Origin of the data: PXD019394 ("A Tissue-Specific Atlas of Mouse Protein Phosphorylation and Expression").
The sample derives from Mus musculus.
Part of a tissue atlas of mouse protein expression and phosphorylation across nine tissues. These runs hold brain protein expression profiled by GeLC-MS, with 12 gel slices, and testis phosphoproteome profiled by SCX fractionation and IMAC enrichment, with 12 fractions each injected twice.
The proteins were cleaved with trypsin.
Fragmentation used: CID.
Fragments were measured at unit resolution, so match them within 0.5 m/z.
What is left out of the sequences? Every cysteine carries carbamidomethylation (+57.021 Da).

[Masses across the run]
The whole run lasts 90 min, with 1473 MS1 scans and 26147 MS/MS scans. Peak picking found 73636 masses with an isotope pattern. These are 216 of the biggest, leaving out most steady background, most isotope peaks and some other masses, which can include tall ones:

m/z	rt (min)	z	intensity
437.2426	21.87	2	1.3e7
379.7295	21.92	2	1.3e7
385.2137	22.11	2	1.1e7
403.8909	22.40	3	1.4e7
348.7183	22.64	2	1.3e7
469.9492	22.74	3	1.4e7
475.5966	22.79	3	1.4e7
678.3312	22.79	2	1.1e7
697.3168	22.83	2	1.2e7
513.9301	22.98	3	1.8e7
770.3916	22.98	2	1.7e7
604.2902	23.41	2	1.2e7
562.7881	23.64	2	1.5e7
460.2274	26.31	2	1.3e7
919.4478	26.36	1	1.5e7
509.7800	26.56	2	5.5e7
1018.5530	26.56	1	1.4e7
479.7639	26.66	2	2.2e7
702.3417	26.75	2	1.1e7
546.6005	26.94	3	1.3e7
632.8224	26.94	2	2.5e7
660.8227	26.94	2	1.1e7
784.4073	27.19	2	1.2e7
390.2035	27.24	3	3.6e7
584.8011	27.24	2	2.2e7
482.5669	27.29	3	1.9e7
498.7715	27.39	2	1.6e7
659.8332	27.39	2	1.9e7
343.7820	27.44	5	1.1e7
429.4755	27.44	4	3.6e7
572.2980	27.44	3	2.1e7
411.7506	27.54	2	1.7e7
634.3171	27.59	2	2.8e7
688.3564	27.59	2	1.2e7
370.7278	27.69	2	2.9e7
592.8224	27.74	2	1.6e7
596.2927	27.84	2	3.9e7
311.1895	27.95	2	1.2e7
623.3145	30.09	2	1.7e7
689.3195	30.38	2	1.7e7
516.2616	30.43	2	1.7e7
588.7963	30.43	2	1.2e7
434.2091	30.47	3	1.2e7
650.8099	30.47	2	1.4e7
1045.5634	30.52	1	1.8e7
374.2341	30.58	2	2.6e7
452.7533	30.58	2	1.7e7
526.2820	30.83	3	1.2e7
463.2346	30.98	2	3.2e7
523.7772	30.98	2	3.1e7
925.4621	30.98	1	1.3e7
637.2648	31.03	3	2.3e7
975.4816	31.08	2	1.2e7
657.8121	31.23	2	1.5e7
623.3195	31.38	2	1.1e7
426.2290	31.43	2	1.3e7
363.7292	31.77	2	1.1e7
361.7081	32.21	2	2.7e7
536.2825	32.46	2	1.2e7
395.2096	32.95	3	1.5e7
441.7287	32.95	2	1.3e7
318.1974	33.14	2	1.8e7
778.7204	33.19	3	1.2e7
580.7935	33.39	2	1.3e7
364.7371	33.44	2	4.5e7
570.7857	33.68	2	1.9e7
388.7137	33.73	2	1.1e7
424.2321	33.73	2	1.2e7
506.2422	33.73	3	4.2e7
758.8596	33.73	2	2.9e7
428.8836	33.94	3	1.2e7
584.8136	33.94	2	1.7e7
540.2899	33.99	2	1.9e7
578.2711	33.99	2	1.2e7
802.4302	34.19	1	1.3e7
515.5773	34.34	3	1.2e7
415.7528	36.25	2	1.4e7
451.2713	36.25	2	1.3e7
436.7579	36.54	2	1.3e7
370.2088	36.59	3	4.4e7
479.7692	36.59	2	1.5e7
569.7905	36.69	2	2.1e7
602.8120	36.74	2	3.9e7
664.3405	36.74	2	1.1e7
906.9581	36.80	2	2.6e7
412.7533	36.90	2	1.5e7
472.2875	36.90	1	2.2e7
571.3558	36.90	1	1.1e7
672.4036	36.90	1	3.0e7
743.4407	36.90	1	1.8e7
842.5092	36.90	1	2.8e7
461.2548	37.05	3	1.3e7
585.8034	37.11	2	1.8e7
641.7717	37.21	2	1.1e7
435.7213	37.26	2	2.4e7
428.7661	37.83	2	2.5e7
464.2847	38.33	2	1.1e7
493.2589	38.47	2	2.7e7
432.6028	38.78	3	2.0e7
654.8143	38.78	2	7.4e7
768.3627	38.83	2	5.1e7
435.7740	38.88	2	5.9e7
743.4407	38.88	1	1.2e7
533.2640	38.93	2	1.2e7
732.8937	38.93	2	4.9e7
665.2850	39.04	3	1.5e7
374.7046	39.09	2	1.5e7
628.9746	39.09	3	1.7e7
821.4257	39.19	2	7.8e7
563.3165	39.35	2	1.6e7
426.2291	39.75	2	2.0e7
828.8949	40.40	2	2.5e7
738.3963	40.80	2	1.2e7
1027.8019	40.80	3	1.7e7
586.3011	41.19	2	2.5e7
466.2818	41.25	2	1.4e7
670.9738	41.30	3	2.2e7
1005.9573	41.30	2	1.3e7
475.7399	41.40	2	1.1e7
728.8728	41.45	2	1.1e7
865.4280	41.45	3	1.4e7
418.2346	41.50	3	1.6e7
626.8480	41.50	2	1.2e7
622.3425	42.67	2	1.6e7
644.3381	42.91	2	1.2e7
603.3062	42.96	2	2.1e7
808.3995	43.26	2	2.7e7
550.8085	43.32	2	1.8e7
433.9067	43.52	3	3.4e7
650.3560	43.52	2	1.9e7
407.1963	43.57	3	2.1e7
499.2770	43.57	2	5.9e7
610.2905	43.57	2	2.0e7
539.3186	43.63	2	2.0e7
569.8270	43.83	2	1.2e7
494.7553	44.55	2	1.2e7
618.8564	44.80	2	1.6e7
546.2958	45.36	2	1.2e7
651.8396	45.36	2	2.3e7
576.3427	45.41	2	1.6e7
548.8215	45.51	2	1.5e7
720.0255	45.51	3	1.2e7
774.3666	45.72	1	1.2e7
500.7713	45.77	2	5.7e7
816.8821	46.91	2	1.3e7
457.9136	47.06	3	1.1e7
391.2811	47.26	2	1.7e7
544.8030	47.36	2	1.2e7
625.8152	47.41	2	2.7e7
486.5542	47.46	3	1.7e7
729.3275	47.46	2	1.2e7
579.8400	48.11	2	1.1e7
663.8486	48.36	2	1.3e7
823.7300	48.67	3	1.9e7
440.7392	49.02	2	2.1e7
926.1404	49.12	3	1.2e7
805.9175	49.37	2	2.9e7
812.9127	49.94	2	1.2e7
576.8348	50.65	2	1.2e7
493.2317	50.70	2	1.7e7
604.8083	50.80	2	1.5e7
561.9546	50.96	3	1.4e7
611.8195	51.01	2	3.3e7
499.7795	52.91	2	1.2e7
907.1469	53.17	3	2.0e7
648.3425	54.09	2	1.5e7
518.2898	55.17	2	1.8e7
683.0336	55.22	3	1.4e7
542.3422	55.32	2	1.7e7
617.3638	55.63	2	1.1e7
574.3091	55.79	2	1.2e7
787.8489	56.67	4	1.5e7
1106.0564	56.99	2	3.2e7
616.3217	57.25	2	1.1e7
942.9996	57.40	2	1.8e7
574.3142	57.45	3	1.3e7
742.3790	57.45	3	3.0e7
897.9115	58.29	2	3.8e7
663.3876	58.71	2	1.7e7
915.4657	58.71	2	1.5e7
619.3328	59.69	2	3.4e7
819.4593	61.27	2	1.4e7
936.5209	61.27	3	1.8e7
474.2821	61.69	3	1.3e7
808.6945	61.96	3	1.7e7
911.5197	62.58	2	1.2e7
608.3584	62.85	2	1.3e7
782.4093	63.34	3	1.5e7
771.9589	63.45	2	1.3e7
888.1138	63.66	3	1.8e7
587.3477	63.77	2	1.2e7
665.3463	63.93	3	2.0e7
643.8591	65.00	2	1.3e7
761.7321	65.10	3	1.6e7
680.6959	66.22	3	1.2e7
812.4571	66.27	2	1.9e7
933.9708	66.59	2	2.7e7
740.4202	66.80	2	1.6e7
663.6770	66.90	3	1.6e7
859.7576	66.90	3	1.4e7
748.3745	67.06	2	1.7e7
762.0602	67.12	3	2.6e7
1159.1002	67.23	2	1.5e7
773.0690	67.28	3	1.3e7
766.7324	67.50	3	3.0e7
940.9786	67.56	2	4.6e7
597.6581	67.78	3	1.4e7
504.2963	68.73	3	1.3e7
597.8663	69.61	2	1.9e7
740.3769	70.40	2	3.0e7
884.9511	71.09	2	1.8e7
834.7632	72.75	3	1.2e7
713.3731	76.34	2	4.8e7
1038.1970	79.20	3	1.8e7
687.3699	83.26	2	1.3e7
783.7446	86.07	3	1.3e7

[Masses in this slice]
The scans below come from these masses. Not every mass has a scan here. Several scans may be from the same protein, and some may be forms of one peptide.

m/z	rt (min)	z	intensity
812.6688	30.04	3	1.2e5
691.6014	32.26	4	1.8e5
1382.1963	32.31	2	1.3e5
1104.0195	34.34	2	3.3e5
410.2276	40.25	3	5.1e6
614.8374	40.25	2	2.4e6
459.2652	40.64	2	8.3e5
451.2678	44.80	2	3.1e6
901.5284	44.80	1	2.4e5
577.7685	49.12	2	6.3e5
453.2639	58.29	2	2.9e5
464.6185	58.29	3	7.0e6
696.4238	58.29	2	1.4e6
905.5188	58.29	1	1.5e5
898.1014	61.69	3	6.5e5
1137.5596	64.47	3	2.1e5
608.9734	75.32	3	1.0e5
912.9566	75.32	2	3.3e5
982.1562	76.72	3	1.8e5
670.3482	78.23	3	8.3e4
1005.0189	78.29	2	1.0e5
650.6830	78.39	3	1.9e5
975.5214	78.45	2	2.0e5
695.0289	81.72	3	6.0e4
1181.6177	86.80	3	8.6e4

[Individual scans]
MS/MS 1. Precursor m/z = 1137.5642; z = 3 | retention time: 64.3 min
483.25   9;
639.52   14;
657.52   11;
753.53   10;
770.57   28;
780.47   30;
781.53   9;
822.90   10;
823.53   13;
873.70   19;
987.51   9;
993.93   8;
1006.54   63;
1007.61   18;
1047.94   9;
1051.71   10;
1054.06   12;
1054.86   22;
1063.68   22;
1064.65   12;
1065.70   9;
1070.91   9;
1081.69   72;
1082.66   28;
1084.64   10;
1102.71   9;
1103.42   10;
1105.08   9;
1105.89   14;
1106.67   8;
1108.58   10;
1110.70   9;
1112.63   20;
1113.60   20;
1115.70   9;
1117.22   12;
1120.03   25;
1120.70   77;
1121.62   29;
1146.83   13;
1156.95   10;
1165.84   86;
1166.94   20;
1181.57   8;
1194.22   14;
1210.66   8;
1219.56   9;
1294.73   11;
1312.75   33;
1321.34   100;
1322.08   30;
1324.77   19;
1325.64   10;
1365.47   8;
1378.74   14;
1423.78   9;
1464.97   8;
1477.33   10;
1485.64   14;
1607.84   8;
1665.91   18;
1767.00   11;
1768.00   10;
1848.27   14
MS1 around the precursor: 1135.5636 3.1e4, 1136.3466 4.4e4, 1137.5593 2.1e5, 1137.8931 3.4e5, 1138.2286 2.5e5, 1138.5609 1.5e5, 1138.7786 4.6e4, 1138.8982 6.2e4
Matched peaks: 483.25: y4, 780.47: y7 +PAE, 1006.54: y9 +PE, 1120.70: y10 +N, 1219.56: y11 +V, 873.70: y17++, 1117.22: y22++, 1165.84: y23++ +P, 1321.34: y26++ +PTL, 1485.64: y29++ +SQL, 657.52: b7, 770.57: b8 +L, 1665.91: b17, 1767.00: b18 +T, 1464.97: b30++, 639.52: b7-H2O, 753.53: b8-NH3, 1063.68: b11-H2O, 1194.22: b25-H2O++, 1081.69: b11 or y21++, 781.53: y7 isotope, 1007.61: y9 isotope, 1121.62: y10 isotope, 1768.00: b18 isotope
Rank 1: ALSGISQLPTLPAADTETPAEGAVNPEPAEPTEH (prob. 0.90)
Protein: Protein CLEC16A (Clec16a, Q80U30)

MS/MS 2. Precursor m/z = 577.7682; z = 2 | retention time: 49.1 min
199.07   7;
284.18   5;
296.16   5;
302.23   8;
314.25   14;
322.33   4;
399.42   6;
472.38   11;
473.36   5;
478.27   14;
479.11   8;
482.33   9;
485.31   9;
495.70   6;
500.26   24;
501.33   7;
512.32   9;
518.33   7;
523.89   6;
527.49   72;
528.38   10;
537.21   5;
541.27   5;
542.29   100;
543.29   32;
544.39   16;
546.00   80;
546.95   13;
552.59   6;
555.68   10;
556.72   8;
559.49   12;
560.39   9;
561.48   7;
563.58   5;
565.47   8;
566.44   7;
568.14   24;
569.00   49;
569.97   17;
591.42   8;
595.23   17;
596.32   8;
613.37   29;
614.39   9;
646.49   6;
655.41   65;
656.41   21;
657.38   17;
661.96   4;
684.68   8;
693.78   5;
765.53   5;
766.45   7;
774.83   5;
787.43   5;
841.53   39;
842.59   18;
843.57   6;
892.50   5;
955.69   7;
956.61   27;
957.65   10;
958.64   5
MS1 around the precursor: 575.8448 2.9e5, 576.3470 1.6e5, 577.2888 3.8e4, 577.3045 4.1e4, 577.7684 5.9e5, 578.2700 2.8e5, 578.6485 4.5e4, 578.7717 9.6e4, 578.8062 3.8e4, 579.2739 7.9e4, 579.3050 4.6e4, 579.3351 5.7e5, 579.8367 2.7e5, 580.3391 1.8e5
Matched peaks: 322.33: y2 +M[Oxidation]R, 485.31: y3 +Y, 542.29: y4 +G, 655.41: y5 +L, 841.53: y6 +W, 956.61: y7 +D, 527.49: y8++ +P, 199.07: b2 +TP, 314.25: b3 +D, 500.26: b4 +W, 613.37: b5 +L, 296.16: b3-H2O, 482.33: b4-H2O, 569.00: parent-H2O++, 501.33: b4 isotope, 543.29: y4 isotope, 614.39: b5 isotope, 656.41: y5 isotope, 842.59: y6 isotope, 957.65: y7 isotope
Rank 1: TPDWLGYM[Oxidation]R (prob. 0.99)
Protein: Phosphofurin acidic cluster sorting protein 1 (Pacs1, Q8K212) (or a close relative)

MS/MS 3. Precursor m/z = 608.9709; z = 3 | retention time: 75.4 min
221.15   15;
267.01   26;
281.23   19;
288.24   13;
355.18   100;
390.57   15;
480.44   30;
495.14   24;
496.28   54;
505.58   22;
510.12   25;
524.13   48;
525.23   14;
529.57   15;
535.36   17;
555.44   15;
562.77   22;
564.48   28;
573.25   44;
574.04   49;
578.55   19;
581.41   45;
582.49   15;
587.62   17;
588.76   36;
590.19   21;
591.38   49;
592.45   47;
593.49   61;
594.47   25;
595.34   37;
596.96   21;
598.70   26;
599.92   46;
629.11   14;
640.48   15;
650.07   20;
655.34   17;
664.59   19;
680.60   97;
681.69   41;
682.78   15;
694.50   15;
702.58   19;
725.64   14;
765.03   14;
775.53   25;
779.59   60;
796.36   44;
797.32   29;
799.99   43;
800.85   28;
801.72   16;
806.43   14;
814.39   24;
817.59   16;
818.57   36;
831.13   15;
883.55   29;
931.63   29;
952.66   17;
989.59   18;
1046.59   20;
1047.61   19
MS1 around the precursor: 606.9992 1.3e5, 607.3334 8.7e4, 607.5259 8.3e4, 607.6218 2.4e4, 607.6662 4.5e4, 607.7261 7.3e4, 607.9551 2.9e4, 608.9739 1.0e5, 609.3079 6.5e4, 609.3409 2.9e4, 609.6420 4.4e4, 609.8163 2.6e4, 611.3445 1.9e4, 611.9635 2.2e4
Matched peaks: 480.44: y4, 593.49: y5 +I, 680.60: y6 +S, 779.59: y7 +V, 390.57: y7++, 529.57: y9++ +DY, 650.07: y11++ +IQ, 796.36: y13++ +EY, 640.48: b5, 883.55: b7 +QD, 1046.59: b8 +Y, 524.13: b8++, 573.25: b9++ +V, 564.48: b9-H2O++, 664.59: b11-H2O++, 831.13: b14-H2O++, 594.47: y5 isotope, 681.69: y6 isotope
Rank 1: SFEYIQDYVSIYGLK (prob. 0.99)
Protein: WASH complex subunit 5 (Washc5, Q8C2E7)

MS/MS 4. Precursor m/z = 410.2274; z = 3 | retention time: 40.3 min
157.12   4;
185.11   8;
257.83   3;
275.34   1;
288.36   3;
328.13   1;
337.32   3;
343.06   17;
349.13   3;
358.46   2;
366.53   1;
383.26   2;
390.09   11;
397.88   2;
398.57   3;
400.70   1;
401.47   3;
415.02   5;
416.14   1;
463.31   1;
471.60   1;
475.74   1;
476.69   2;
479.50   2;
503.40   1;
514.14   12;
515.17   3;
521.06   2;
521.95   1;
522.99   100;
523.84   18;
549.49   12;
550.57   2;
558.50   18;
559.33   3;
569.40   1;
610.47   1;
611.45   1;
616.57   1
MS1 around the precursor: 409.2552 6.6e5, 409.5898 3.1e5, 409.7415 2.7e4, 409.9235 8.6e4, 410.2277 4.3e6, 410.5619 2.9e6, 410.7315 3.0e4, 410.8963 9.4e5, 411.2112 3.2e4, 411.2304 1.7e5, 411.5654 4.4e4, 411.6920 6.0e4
Matched peaks: 288.36: y2 +LR, 343.06: b7++, 157.12: y1-H2O
Rank 1: QASLDGLQQLR (prob. 0.90)
Protein: TBC1 domain family member 25 (Tbc1d25, A1A5B6)

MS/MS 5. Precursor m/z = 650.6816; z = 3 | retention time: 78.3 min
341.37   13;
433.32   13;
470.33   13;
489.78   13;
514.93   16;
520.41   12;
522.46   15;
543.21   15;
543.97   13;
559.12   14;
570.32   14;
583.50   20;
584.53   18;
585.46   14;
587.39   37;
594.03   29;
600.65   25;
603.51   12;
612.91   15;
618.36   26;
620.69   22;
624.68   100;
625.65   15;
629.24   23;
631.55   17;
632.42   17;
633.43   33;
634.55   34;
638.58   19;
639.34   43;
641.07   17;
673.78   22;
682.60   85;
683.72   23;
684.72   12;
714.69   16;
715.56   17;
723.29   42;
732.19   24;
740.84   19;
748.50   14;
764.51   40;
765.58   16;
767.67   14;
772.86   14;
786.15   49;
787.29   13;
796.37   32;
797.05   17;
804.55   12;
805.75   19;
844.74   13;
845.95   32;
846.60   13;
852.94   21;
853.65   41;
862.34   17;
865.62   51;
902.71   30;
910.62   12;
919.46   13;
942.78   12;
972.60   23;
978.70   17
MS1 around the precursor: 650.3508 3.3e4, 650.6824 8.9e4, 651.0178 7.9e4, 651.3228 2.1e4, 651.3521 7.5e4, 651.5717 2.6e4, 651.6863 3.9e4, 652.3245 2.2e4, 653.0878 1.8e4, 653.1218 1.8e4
Matched peaks: 522.46: y4, 764.51: y6 +NQ, 865.62: y7 +T, 978.70: y8 +L, 489.78: y8++, 618.36: y10++ +EQ, 682.60: y12++ +GA, 732.19: y13++ +V, 805.75: y14++ +F, 862.34: y15++ +L, 341.37: b3 +INL, 587.39: b5 +FV, 715.56: b7 +GA, 972.60: b9 +EQ, 594.03: b11++ +LT, 845.95: b15++, 902.71: b16++ +L, 632.42: y5-H2O, 470.33: b4-H2O, 765.58: y6 isotope
Rank 1: INLFVGAEQLTNQDFLK (prob. 0.99)
Protein: Voltage-dependent calcium channel subunit alpha-2/delta-3 (Cacna2d3, Q9Z1L5)

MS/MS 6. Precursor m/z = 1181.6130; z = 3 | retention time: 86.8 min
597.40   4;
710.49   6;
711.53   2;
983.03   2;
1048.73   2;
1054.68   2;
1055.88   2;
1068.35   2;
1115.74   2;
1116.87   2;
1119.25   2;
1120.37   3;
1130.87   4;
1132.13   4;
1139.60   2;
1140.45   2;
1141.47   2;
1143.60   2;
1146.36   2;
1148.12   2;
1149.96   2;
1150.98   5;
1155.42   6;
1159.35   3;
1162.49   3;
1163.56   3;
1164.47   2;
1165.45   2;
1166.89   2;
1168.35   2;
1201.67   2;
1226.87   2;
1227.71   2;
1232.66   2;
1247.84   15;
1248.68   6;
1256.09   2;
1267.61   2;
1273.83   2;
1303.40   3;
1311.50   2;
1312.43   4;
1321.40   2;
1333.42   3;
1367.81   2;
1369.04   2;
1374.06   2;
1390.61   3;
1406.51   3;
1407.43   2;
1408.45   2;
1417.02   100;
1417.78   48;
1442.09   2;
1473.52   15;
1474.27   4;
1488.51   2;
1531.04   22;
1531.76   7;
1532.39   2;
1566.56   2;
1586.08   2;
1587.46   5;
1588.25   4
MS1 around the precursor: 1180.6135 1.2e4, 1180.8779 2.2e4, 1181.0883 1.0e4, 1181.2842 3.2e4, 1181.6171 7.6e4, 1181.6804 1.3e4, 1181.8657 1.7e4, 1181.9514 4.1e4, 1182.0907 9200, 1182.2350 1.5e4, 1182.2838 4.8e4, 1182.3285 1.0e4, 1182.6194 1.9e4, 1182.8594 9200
Matched peaks: 1247.84: y23++, 1417.02: y26++ +PIQ, 1473.52: y27++ +L, 1531.04: y28++ +D, 1587.46: y29++ +L, 597.40: b6, 710.49: b7 +L, 711.53: b7 isotope
Rank 1: IAALLDLPIQPTTEVLGFGLCSSSSSSQHLPFR via the M+1 peak (prob. 0.70); alternatively IAALLDLPIQPTTEVLGFGLCSSSSSSQ[Deamidated]HLPFR (prob. 0.15)
Protein: Protein CLEC16A (Clec16a, Q80U30)

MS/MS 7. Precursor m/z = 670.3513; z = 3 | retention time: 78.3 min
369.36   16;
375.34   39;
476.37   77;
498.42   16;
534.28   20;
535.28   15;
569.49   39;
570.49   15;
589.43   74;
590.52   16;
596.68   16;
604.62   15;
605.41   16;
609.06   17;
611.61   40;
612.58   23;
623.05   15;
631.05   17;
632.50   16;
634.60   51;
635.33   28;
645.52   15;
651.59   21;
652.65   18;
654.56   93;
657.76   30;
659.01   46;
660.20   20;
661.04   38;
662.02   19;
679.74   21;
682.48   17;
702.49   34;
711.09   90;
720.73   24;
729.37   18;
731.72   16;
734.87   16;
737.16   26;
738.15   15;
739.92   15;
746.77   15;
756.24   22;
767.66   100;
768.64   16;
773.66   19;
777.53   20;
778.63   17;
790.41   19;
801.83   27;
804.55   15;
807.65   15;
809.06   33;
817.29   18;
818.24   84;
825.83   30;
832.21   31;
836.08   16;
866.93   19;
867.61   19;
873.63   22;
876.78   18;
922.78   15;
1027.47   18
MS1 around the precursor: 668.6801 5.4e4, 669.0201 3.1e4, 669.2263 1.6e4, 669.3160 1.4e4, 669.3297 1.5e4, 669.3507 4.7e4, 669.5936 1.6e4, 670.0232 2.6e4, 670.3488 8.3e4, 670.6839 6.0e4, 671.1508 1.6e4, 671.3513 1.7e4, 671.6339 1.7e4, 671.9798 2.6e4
Matched peaks: 375.34: y3 +EAR, 476.37: y4 +T, 589.43: y5 +L, 702.49: y6 +L, 773.66: y7 +A, 876.78: y16++, 654.56: b13++, 711.09: b14++ +L, 767.66: b15++ +L, 818.24: b16++ +T, 809.06: b16-H2O++, 590.52: y5 isotope
Rank 1: SGLAGQYPLSDFALLTEAR (prob. 0.90)
Protein: Alpha-mannosidase 2x (Man2a2, Q8BRK9)

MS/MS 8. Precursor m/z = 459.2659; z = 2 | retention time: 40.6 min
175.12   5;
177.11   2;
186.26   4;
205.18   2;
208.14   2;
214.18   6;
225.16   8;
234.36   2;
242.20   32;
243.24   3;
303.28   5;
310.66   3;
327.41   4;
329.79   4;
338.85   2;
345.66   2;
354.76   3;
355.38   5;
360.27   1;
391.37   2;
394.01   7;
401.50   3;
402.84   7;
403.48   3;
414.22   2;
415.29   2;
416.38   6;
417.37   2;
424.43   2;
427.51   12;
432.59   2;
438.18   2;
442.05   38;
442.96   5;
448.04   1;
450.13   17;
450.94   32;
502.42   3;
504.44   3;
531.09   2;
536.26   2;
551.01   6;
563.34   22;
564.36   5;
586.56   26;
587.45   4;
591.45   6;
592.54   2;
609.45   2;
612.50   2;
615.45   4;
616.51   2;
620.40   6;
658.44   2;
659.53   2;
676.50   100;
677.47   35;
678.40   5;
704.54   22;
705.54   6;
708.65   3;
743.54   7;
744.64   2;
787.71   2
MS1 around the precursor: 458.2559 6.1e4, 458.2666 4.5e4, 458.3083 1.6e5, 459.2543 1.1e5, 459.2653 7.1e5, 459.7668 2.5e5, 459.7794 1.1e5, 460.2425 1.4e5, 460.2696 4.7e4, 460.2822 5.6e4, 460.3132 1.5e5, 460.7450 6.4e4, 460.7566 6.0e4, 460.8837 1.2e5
Matched peaks: 175.12: y1 +R, 303.28: y2 +Q, 416.38: y3 +L, 563.34: y4 +M[Oxidation], 676.50: y5 +I, 402.84: y6++ +Q, 242.20: b2 +LQ, 355.38: b3 +I, 502.42: b4 +M[Oxidation], 615.45: b5 +L, 743.54: b6 +Q, 658.44: y5-H2O, 225.16: b2-NH3, 214.18: a2, 327.41: a3, 450.13: parent-H2O++, 417.37: y3 isotope, 564.36: y4 isotope, 677.47: y5 isotope, 744.64: b6 isotope
Rank 1: LQIM[Oxidation]LQR (prob. 0.99)
Protein: Phosphofurin acidic cluster sorting protein 1 (Pacs1, Q8K212) (or a close relative)

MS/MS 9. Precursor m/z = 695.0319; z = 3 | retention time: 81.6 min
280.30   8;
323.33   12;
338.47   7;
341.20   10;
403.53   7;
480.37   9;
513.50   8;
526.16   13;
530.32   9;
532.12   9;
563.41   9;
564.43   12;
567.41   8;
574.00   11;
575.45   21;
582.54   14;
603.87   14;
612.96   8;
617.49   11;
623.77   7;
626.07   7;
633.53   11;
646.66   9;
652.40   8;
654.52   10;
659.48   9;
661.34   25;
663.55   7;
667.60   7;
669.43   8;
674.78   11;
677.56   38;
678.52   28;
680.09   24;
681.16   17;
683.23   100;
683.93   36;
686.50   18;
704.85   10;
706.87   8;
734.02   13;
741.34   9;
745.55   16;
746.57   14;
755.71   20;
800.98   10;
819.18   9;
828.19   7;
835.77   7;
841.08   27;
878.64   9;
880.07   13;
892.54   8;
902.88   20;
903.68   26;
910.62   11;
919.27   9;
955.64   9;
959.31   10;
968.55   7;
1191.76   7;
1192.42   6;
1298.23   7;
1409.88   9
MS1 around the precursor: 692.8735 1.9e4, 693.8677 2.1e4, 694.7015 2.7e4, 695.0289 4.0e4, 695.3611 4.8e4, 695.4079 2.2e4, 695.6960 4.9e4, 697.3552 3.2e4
Matched peaks: 575.45: y5, 745.55: y7 +GL, 892.54: y8 +F, 526.16: y10++ +GT, 582.54: y11++ +L, 683.23: y13++ +TT, 1191.76: b11, 841.08: b16++, 623.77: y12-H2O++
Rank 1: LFSEIQTTLGTFGLN[Deamidated]GLDR (prob. 0.40)
Protein: WASH complex subunit 5 (Washc5, Q8C2E7), if the peptide is right

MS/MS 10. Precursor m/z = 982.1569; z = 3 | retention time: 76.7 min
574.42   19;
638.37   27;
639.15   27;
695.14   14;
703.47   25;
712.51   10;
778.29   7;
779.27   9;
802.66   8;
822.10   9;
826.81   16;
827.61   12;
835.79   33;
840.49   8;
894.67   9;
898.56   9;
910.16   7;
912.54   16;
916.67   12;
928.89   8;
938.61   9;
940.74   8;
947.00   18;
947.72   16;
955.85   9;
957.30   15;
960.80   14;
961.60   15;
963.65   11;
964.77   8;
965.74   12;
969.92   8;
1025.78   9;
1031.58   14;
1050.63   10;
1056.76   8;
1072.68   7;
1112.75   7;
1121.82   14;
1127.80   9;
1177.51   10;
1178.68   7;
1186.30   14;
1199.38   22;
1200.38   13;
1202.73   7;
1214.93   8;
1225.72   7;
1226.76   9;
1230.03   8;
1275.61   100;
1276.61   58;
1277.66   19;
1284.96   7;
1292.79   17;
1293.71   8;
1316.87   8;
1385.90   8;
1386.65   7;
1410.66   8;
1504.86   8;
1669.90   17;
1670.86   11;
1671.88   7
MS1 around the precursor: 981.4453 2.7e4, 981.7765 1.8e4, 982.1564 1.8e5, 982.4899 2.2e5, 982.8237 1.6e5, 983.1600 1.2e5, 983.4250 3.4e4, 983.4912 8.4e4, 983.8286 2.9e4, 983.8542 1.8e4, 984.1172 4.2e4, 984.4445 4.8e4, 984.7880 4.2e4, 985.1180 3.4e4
Matched peaks: 574.42: y5, 703.47: y6 +E, 916.67: y8 +NV, 1031.58: y9 +D, 1275.61: y11 +PF, 638.37: y11++, 695.14: y12++ +L, 910.16: y16++, 960.80: y17++ +T, 912.54: b8, 1225.72: b11 +LTV, 779.27: b14++ +SED, 1669.90: b15 +L, 835.79: b15++, 1121.82: b20++, 1186.30: b21++ +E, 1214.93: b22++ +G, 1292.79: b24++ +GV, 1385.90: b25++ +W, 898.56: y8-H2O, 712.51: b13-H2O++, 1112.75: b20-H2O++, 1276.61: y11 isotope, 1670.86: b15 isotope
Rank 1: GQKPELQMLTVSEDLPFDNVEGGVWR (prob. 0.99)
Protein: Alpha-mannosidase 2x (Man2a2, Q8BRK9)

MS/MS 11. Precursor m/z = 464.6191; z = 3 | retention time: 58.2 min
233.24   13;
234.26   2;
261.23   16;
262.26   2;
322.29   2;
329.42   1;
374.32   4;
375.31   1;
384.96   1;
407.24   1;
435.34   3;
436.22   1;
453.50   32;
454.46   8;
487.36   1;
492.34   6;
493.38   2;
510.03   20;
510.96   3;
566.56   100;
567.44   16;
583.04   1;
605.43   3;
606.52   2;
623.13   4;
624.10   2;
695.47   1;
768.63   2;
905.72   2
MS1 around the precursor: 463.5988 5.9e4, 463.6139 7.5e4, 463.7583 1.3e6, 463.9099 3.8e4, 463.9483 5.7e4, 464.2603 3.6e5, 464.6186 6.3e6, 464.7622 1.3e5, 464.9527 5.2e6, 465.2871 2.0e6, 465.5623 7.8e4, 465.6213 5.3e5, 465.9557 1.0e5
Matched peaks: 695.47: y7, 453.50: y9++ +PL, 510.03: y10++ +I, 566.56: y11++ +I, 623.13: y12++ +L, 261.23: b2 +FL, 374.32: b3 +I, 233.24: a2, 375.31: b3 isotope
Rank 1: FLIIPLGSHPVAK (prob. 0.90)
Protein: Phosphofurin acidic cluster sorting protein 1 (Pacs1, Q8K212)

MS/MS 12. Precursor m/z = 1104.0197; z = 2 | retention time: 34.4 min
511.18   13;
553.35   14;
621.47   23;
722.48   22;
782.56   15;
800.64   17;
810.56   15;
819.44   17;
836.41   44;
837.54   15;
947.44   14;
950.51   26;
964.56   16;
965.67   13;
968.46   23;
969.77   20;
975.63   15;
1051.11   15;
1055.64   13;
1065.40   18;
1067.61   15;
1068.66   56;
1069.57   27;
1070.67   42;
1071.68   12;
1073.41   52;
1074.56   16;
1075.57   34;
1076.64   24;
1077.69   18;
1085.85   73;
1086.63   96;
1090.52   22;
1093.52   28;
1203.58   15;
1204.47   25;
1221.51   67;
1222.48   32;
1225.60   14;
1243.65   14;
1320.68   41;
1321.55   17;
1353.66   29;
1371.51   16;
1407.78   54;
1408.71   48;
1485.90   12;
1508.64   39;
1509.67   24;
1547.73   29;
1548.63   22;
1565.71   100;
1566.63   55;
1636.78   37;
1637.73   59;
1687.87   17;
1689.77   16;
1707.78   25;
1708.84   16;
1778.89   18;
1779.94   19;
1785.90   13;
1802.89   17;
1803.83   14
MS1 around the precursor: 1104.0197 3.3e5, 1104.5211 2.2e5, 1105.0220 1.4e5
Matched peaks: 722.48: y6, 836.41: y7 +N, 964.56: y8 +Q, 1093.52: y9 +E, 1221.51: y10 +Q, 1320.68: y11 +V, 1407.78: y12 +S, 1508.64: y13 +T, 1565.71: y14 +G, 1636.78: y15 +A, 1707.78: y16 +A, 1778.89: y17 +A, 1243.65: b13, 1485.90: b15 +QN, 1687.87: b17 +TT, 1802.89: b18 +D, 947.44: y8-NH3, 1203.58: y10-H2O, 1547.73: y14-H2O, 1689.77: y16-H2O, 553.35: b6-H2O, 782.56: b9-H2O, 968.46: b11-H2O, 1225.60: b13-H2O, 1353.66: b14-H2O, 1785.90: b18-NH3, 837.54: y7 isotope, 965.67: y8 isotope, 1222.48: y10 isotope, 1321.55: y11 isotope, 1408.71: y12 isotope, 1509.67: y13 isotope, 1548.63: y14-H2O isotope, 1566.63: y14 isotope, 1708.84: y16 isotope, 1779.94: y17 isotope, 1803.83: b18 isotope
Rank 1: LSEVAAAGTSVQEQNTTDEEK (prob. 0.99)
Protein: Protein CLEC16A (Clec16a, Q80U30)

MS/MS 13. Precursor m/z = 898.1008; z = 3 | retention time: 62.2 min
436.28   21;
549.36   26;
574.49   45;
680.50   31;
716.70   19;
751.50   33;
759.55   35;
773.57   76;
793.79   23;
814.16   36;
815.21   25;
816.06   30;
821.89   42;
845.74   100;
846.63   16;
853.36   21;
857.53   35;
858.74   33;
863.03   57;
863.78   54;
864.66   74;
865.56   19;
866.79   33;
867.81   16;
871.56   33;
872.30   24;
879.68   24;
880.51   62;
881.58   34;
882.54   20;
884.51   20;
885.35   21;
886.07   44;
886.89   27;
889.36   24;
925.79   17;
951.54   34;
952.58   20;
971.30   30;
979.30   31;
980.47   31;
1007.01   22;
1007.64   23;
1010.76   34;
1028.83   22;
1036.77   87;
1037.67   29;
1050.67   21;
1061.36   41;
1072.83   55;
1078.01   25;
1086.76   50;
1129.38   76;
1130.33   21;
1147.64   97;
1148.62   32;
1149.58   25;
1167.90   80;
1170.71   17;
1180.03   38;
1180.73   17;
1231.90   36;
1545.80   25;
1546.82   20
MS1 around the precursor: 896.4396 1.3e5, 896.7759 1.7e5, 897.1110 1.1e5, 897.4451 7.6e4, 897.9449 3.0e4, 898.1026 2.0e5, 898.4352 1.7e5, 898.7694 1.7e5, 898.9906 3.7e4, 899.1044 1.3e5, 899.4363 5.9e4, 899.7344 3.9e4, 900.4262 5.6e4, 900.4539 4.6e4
Matched peaks: 436.28: y3 +TCR, 549.36: y4 +L, 680.50: y5 +M, 751.50: y6 +A, 880.51: y7 +E, 951.54: y8 +A, 1050.67: y9 +V, 1147.64: y10 +P, 574.49: y10++, 1036.77: y19++, 1167.90: y21++ +YV, 1231.90: y22++ +Q, 1545.80: b14, 773.57: b14++, 871.56: b16++ +PV, 1007.01: b19++ +AEA, 1072.83: b20++ +M, 1129.38: b21++ +L, 1180.03: b22++ +T, 1170.71: b22-H2O++, 881.58: y7 isotope, 952.58: y8 isotope, 1148.62: y10 isotope, 1546.82: b14 isotope
Rank 1: VMQYVNGATTTHQ[Deamidated]LPVAEAMLTCR (prob. 0.40); alternatively VMQYVN[Deamidated]GATTTHQLPVAEAMLTCR (prob. 0.30)
Protein: Phosphofurin acidic cluster sorting protein 1 (Pacs1, Q8K212), if the peptide is right

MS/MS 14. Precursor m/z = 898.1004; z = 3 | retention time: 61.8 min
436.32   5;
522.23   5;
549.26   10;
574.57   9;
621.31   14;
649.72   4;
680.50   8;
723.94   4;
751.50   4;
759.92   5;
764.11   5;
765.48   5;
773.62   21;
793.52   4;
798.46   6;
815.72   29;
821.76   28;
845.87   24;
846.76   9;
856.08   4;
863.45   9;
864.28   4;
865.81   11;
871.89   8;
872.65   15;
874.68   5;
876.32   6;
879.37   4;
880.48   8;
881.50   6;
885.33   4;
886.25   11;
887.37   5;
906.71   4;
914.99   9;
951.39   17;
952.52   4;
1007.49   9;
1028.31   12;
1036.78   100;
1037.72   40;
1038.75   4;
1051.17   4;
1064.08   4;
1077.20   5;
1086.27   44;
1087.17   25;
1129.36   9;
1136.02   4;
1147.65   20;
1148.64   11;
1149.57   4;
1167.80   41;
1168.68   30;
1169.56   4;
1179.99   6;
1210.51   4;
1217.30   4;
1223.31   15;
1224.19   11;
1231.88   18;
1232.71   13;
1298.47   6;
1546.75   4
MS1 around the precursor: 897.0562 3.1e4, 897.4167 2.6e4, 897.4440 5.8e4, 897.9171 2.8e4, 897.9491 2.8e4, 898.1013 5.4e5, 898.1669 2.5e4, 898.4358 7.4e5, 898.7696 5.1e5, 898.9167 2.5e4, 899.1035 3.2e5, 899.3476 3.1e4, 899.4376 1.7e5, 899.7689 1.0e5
Matched peaks: 436.32: y3 +TCR, 549.26: y4 +L, 680.50: y5 +M, 751.50: y6 +A, 880.48: y7 +E, 951.39: y8 +A, 1147.65: y10 +PV, 574.57: y10++, 914.99: y16++, 1036.78: y19++ +N[Deamidated]GA, 1086.27: y20++ +V, 1167.80: y21++ +Y, 1231.88: y22++ +Q, 522.23: b4, 621.31: b5 +V, 793.52: b7 +N[Deamidated]G, 773.62: b14++, 1007.49: b19++, 1129.36: b21++ +ML, 821.76: b15++ or y22+++, 952.52: y8 isotope, 1148.64: y10 isotope
Rank 1: VMQYVN[Deamidated]GATTTHQLPVAEAMLTCR (prob. 0.75); alternatively VMQYVNGATTTHQ[Deamidated]LPVAEAMLTCR (prob. 0.25)
Protein: Phosphofurin acidic cluster sorting protein 1 (Pacs1, Q8K212)

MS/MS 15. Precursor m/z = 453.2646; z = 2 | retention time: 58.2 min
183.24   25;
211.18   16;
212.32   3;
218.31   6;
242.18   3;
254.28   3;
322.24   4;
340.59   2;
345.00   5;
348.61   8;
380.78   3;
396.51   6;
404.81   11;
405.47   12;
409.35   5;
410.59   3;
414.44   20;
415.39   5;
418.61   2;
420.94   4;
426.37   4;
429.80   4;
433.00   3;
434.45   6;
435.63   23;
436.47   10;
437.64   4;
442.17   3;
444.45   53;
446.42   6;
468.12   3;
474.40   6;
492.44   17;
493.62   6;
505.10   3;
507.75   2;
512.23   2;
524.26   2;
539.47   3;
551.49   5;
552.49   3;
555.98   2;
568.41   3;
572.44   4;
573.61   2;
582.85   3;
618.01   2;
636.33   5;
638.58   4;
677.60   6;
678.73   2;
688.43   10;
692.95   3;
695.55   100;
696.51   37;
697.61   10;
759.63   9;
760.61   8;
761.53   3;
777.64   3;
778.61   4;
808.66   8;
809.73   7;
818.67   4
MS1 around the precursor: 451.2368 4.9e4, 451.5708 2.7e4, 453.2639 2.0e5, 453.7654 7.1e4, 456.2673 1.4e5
Matched peaks: 218.31: y2 +AK, 414.44: y4 +PV, 551.49: y5 +H, 638.58: y6 +S, 695.55: y7 +G, 808.66: y8 +L, 404.81: y8++, 211.18: b2 +PL, 492.44: b5 +GSH, 688.43: b7 +PV, 759.63: b8 +A, 677.60: y7-H2O, 474.40: b5-H2O, 183.24: a2, 444.45: parent-H2O++, 415.39: y4 isotope, 493.62: b5 isotope, 678.73: y7-H2O isotope, 696.51: y7 isotope
Rank 1: PLGSHPVAK (prob. 0.99)
Protein: Phosphofurin acidic cluster sorting protein 1 (Pacs1, Q8K212)

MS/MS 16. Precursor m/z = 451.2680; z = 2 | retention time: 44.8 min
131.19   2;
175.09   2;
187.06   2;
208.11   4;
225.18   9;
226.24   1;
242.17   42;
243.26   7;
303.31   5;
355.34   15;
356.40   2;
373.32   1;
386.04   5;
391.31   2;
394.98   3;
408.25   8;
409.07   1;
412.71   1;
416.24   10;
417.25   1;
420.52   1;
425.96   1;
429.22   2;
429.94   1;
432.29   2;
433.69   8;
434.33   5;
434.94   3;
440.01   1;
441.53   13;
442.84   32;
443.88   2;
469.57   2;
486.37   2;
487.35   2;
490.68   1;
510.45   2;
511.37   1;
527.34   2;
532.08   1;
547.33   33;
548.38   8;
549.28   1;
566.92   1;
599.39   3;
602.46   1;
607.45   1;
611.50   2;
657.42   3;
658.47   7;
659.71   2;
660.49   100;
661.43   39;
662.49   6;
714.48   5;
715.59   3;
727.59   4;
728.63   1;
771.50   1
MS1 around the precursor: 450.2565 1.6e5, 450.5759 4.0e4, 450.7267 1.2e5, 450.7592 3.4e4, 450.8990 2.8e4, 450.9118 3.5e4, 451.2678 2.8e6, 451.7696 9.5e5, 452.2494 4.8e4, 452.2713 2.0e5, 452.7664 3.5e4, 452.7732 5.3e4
Compared with scan 8, the neutral mass is about 16.00 Da lighter. The peaks in common include that scan's b2, b3, y1, y2 and y3. Shifted by that mass: scan 8's b4 to 486.37, b5 to 599.39, b6 to 727.59, y4 to 547.33, y5 to 660.49.
Matched peaks: 175.09: y1 +R, 303.31: y2 +Q, 416.24: y3 +L, 547.33: y4 +M, 660.49: y5 +I, 394.98: y6++ +Q, 242.17: b2 +LQ, 355.34: b3 +I, 486.37: b4 +M, 599.39: b5 +L, 727.59: b6 +Q, 225.18: b2-NH3, 356.40: b3 isotope, 417.25: y3 isotope, 548.38: y4 isotope, 661.43: y5 isotope, 728.63: b6 isotope
Rank 1: LQIMLQR (prob. 0.99)
Protein: Phosphofurin acidic cluster sorting protein 1 (Pacs1, Q8K212) (or a close relative)

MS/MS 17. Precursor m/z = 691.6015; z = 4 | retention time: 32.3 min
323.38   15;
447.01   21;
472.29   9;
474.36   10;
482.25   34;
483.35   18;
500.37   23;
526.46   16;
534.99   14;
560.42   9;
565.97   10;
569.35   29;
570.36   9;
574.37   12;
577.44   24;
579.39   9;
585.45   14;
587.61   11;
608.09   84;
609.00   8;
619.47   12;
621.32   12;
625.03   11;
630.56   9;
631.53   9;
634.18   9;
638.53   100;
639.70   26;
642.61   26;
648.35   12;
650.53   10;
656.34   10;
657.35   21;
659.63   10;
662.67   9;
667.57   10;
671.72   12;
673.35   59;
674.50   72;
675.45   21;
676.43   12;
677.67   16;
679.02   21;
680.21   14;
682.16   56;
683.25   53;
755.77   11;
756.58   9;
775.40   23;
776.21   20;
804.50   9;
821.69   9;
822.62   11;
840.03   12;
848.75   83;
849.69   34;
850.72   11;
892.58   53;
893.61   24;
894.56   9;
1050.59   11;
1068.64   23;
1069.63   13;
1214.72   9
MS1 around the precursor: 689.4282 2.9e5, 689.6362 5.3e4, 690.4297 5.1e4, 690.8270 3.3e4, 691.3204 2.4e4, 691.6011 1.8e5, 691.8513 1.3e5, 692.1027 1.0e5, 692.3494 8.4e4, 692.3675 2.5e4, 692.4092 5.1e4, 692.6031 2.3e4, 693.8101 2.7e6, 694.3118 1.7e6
Matched peaks: 667.57: y6, 892.58: y8 +PQ, 447.01: y8++, 1214.72: y11 +PPQ, 608.09: y11++, 848.75: y15++, 500.37: b6, 1068.64: b11, 775.40: b15++, 323.38: y3-H2O, 482.25: b6-H2O, 569.35: b7-H2O, 1050.59: b11-H2O, 638.53: b13-H2O++, 570.36: b7-H2O isotope, 893.61: y8 isotope, 1069.63: b11 isotope
Rank 1: GSGVAQSPQQQPQQQPPQPQQPTPPK (prob. 0.90)
Protein: Phosphofurin acidic cluster sorting protein 1 (Pacs1, Q8K212)

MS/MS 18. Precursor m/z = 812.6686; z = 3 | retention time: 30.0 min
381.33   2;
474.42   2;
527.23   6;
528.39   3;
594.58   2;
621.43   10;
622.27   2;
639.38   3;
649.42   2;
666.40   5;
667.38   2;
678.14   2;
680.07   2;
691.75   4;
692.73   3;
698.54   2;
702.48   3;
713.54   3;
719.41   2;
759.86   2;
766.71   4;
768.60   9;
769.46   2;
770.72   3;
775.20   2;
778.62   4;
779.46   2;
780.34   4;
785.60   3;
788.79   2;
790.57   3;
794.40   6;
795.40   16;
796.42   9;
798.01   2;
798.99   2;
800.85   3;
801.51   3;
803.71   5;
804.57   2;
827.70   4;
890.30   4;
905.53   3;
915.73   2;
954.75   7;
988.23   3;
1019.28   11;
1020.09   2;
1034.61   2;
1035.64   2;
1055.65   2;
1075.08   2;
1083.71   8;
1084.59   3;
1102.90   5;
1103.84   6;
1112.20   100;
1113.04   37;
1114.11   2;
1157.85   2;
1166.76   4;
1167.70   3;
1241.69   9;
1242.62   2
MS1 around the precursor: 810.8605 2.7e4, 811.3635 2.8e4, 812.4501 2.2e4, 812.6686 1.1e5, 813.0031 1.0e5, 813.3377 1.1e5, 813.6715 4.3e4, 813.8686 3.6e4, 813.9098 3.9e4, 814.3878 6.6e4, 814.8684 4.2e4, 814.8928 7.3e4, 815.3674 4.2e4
Matched peaks: 719.41: y6, 905.53: y8 +DA, 1019.28: y18++, 1083.71: y19++ +E, 1112.20: y20++ +G, 666.40: b12++
Rank 1: NVGEEEDEERGSAEDAQEDAEK (prob. 0.99)
Protein: Protein CLEC16A (Clec16a, Q80U30)

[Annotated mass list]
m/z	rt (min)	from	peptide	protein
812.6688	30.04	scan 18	NVGEEEDEERGSAEDAQEDAEK	Clec16a
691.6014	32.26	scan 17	GSGVAQSPQQQPQQQPPQPQQPTPPK	Pacs1
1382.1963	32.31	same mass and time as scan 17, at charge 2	GSGVAQSPQQQPQQQPPQPQQPTPPK	Pacs1
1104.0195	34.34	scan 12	LSEVAAAGTSVQEQNTTDEEK	Clec16a
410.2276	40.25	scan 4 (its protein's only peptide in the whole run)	QASLDGLQQLR	Tbc1d25 (rests on one peptide)
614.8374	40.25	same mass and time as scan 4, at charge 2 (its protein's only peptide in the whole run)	QASLDGLQQLR	Tbc1d25 (rests on one peptide)
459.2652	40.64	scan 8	LQIM[Oxidation]LQR	Pacs1 (or a close relative)
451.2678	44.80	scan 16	LQIMLQR	Pacs1 (or a close relative)
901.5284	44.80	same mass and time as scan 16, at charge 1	LQIMLQR	Pacs1 (or a close relative)
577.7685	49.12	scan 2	TPDWLGYM[Oxidation]R	Pacs1 (or a close relative)
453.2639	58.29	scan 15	PLGSHPVAK	Pacs1
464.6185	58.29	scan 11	FLIIPLGSHPVAK	Pacs1
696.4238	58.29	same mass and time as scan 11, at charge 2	FLIIPLGSHPVAK	Pacs1
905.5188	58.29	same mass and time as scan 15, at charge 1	PLGSHPVAK	Pacs1
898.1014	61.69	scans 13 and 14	VMQYVN[Deamidated]GATTTHQLPVAEAMLTCR (site uncertain)	Pacs1
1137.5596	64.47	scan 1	ALSGISQLPTLPAADTETPAEGAVNPEPAEPTEH	Clec16a
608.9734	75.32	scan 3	SFEYIQDYVSIYGLK	Washc5
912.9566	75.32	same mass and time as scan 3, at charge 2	SFEYIQDYVSIYGLK	Washc5
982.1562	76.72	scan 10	GQKPELQMLTVSEDLPFDNVEGGVWR	Man2a2
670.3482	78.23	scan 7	SGLAGQYPLSDFALLTEAR	Man2a2
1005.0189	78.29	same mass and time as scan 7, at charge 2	SGLAGQYPLSDFALLTEAR	Man2a2
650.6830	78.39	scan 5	INLFVGAEQLTNQDFLK	Cacna2d3
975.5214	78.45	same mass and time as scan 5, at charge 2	INLFVGAEQLTNQDFLK	Cacna2d3
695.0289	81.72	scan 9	LFSEIQTTLGTFGLN[Deamidated]GLDR (only a guess)	Washc5, if the peptide is right
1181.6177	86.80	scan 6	IAALLDLPIQPTTEVLGFGLCSSSSSSQHLPFR via the M+1 peak (uncertain)	Clec16a

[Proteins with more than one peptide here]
- Scans 1, 6, 12 and 18: 4 peptides of Protein CLEC16A (Clec16a, Q80U30). These scans cover residues 395-416, 430-450, 807-839 and 1003-1036 of its 1036 residues.
- Scans 2, 8, 11, 14, 15, 16 and 17: 6 peptides of Phosphofurin acidic cluster sorting protein 1 (Pacs1, Q8K212). These scans cover residues 22-47, 188-194, 648-669 and 708-731 of its 961 residues. 2 of the peptides could also come from a close relative. Scan 13 may belong here too.
- Scans 7 and 10: 2 peptides of Alpha-mannosidase 2x (Man2a2, Q8BRK9). These scans cover residues 124-149 and 542-560 of its 1152 residues.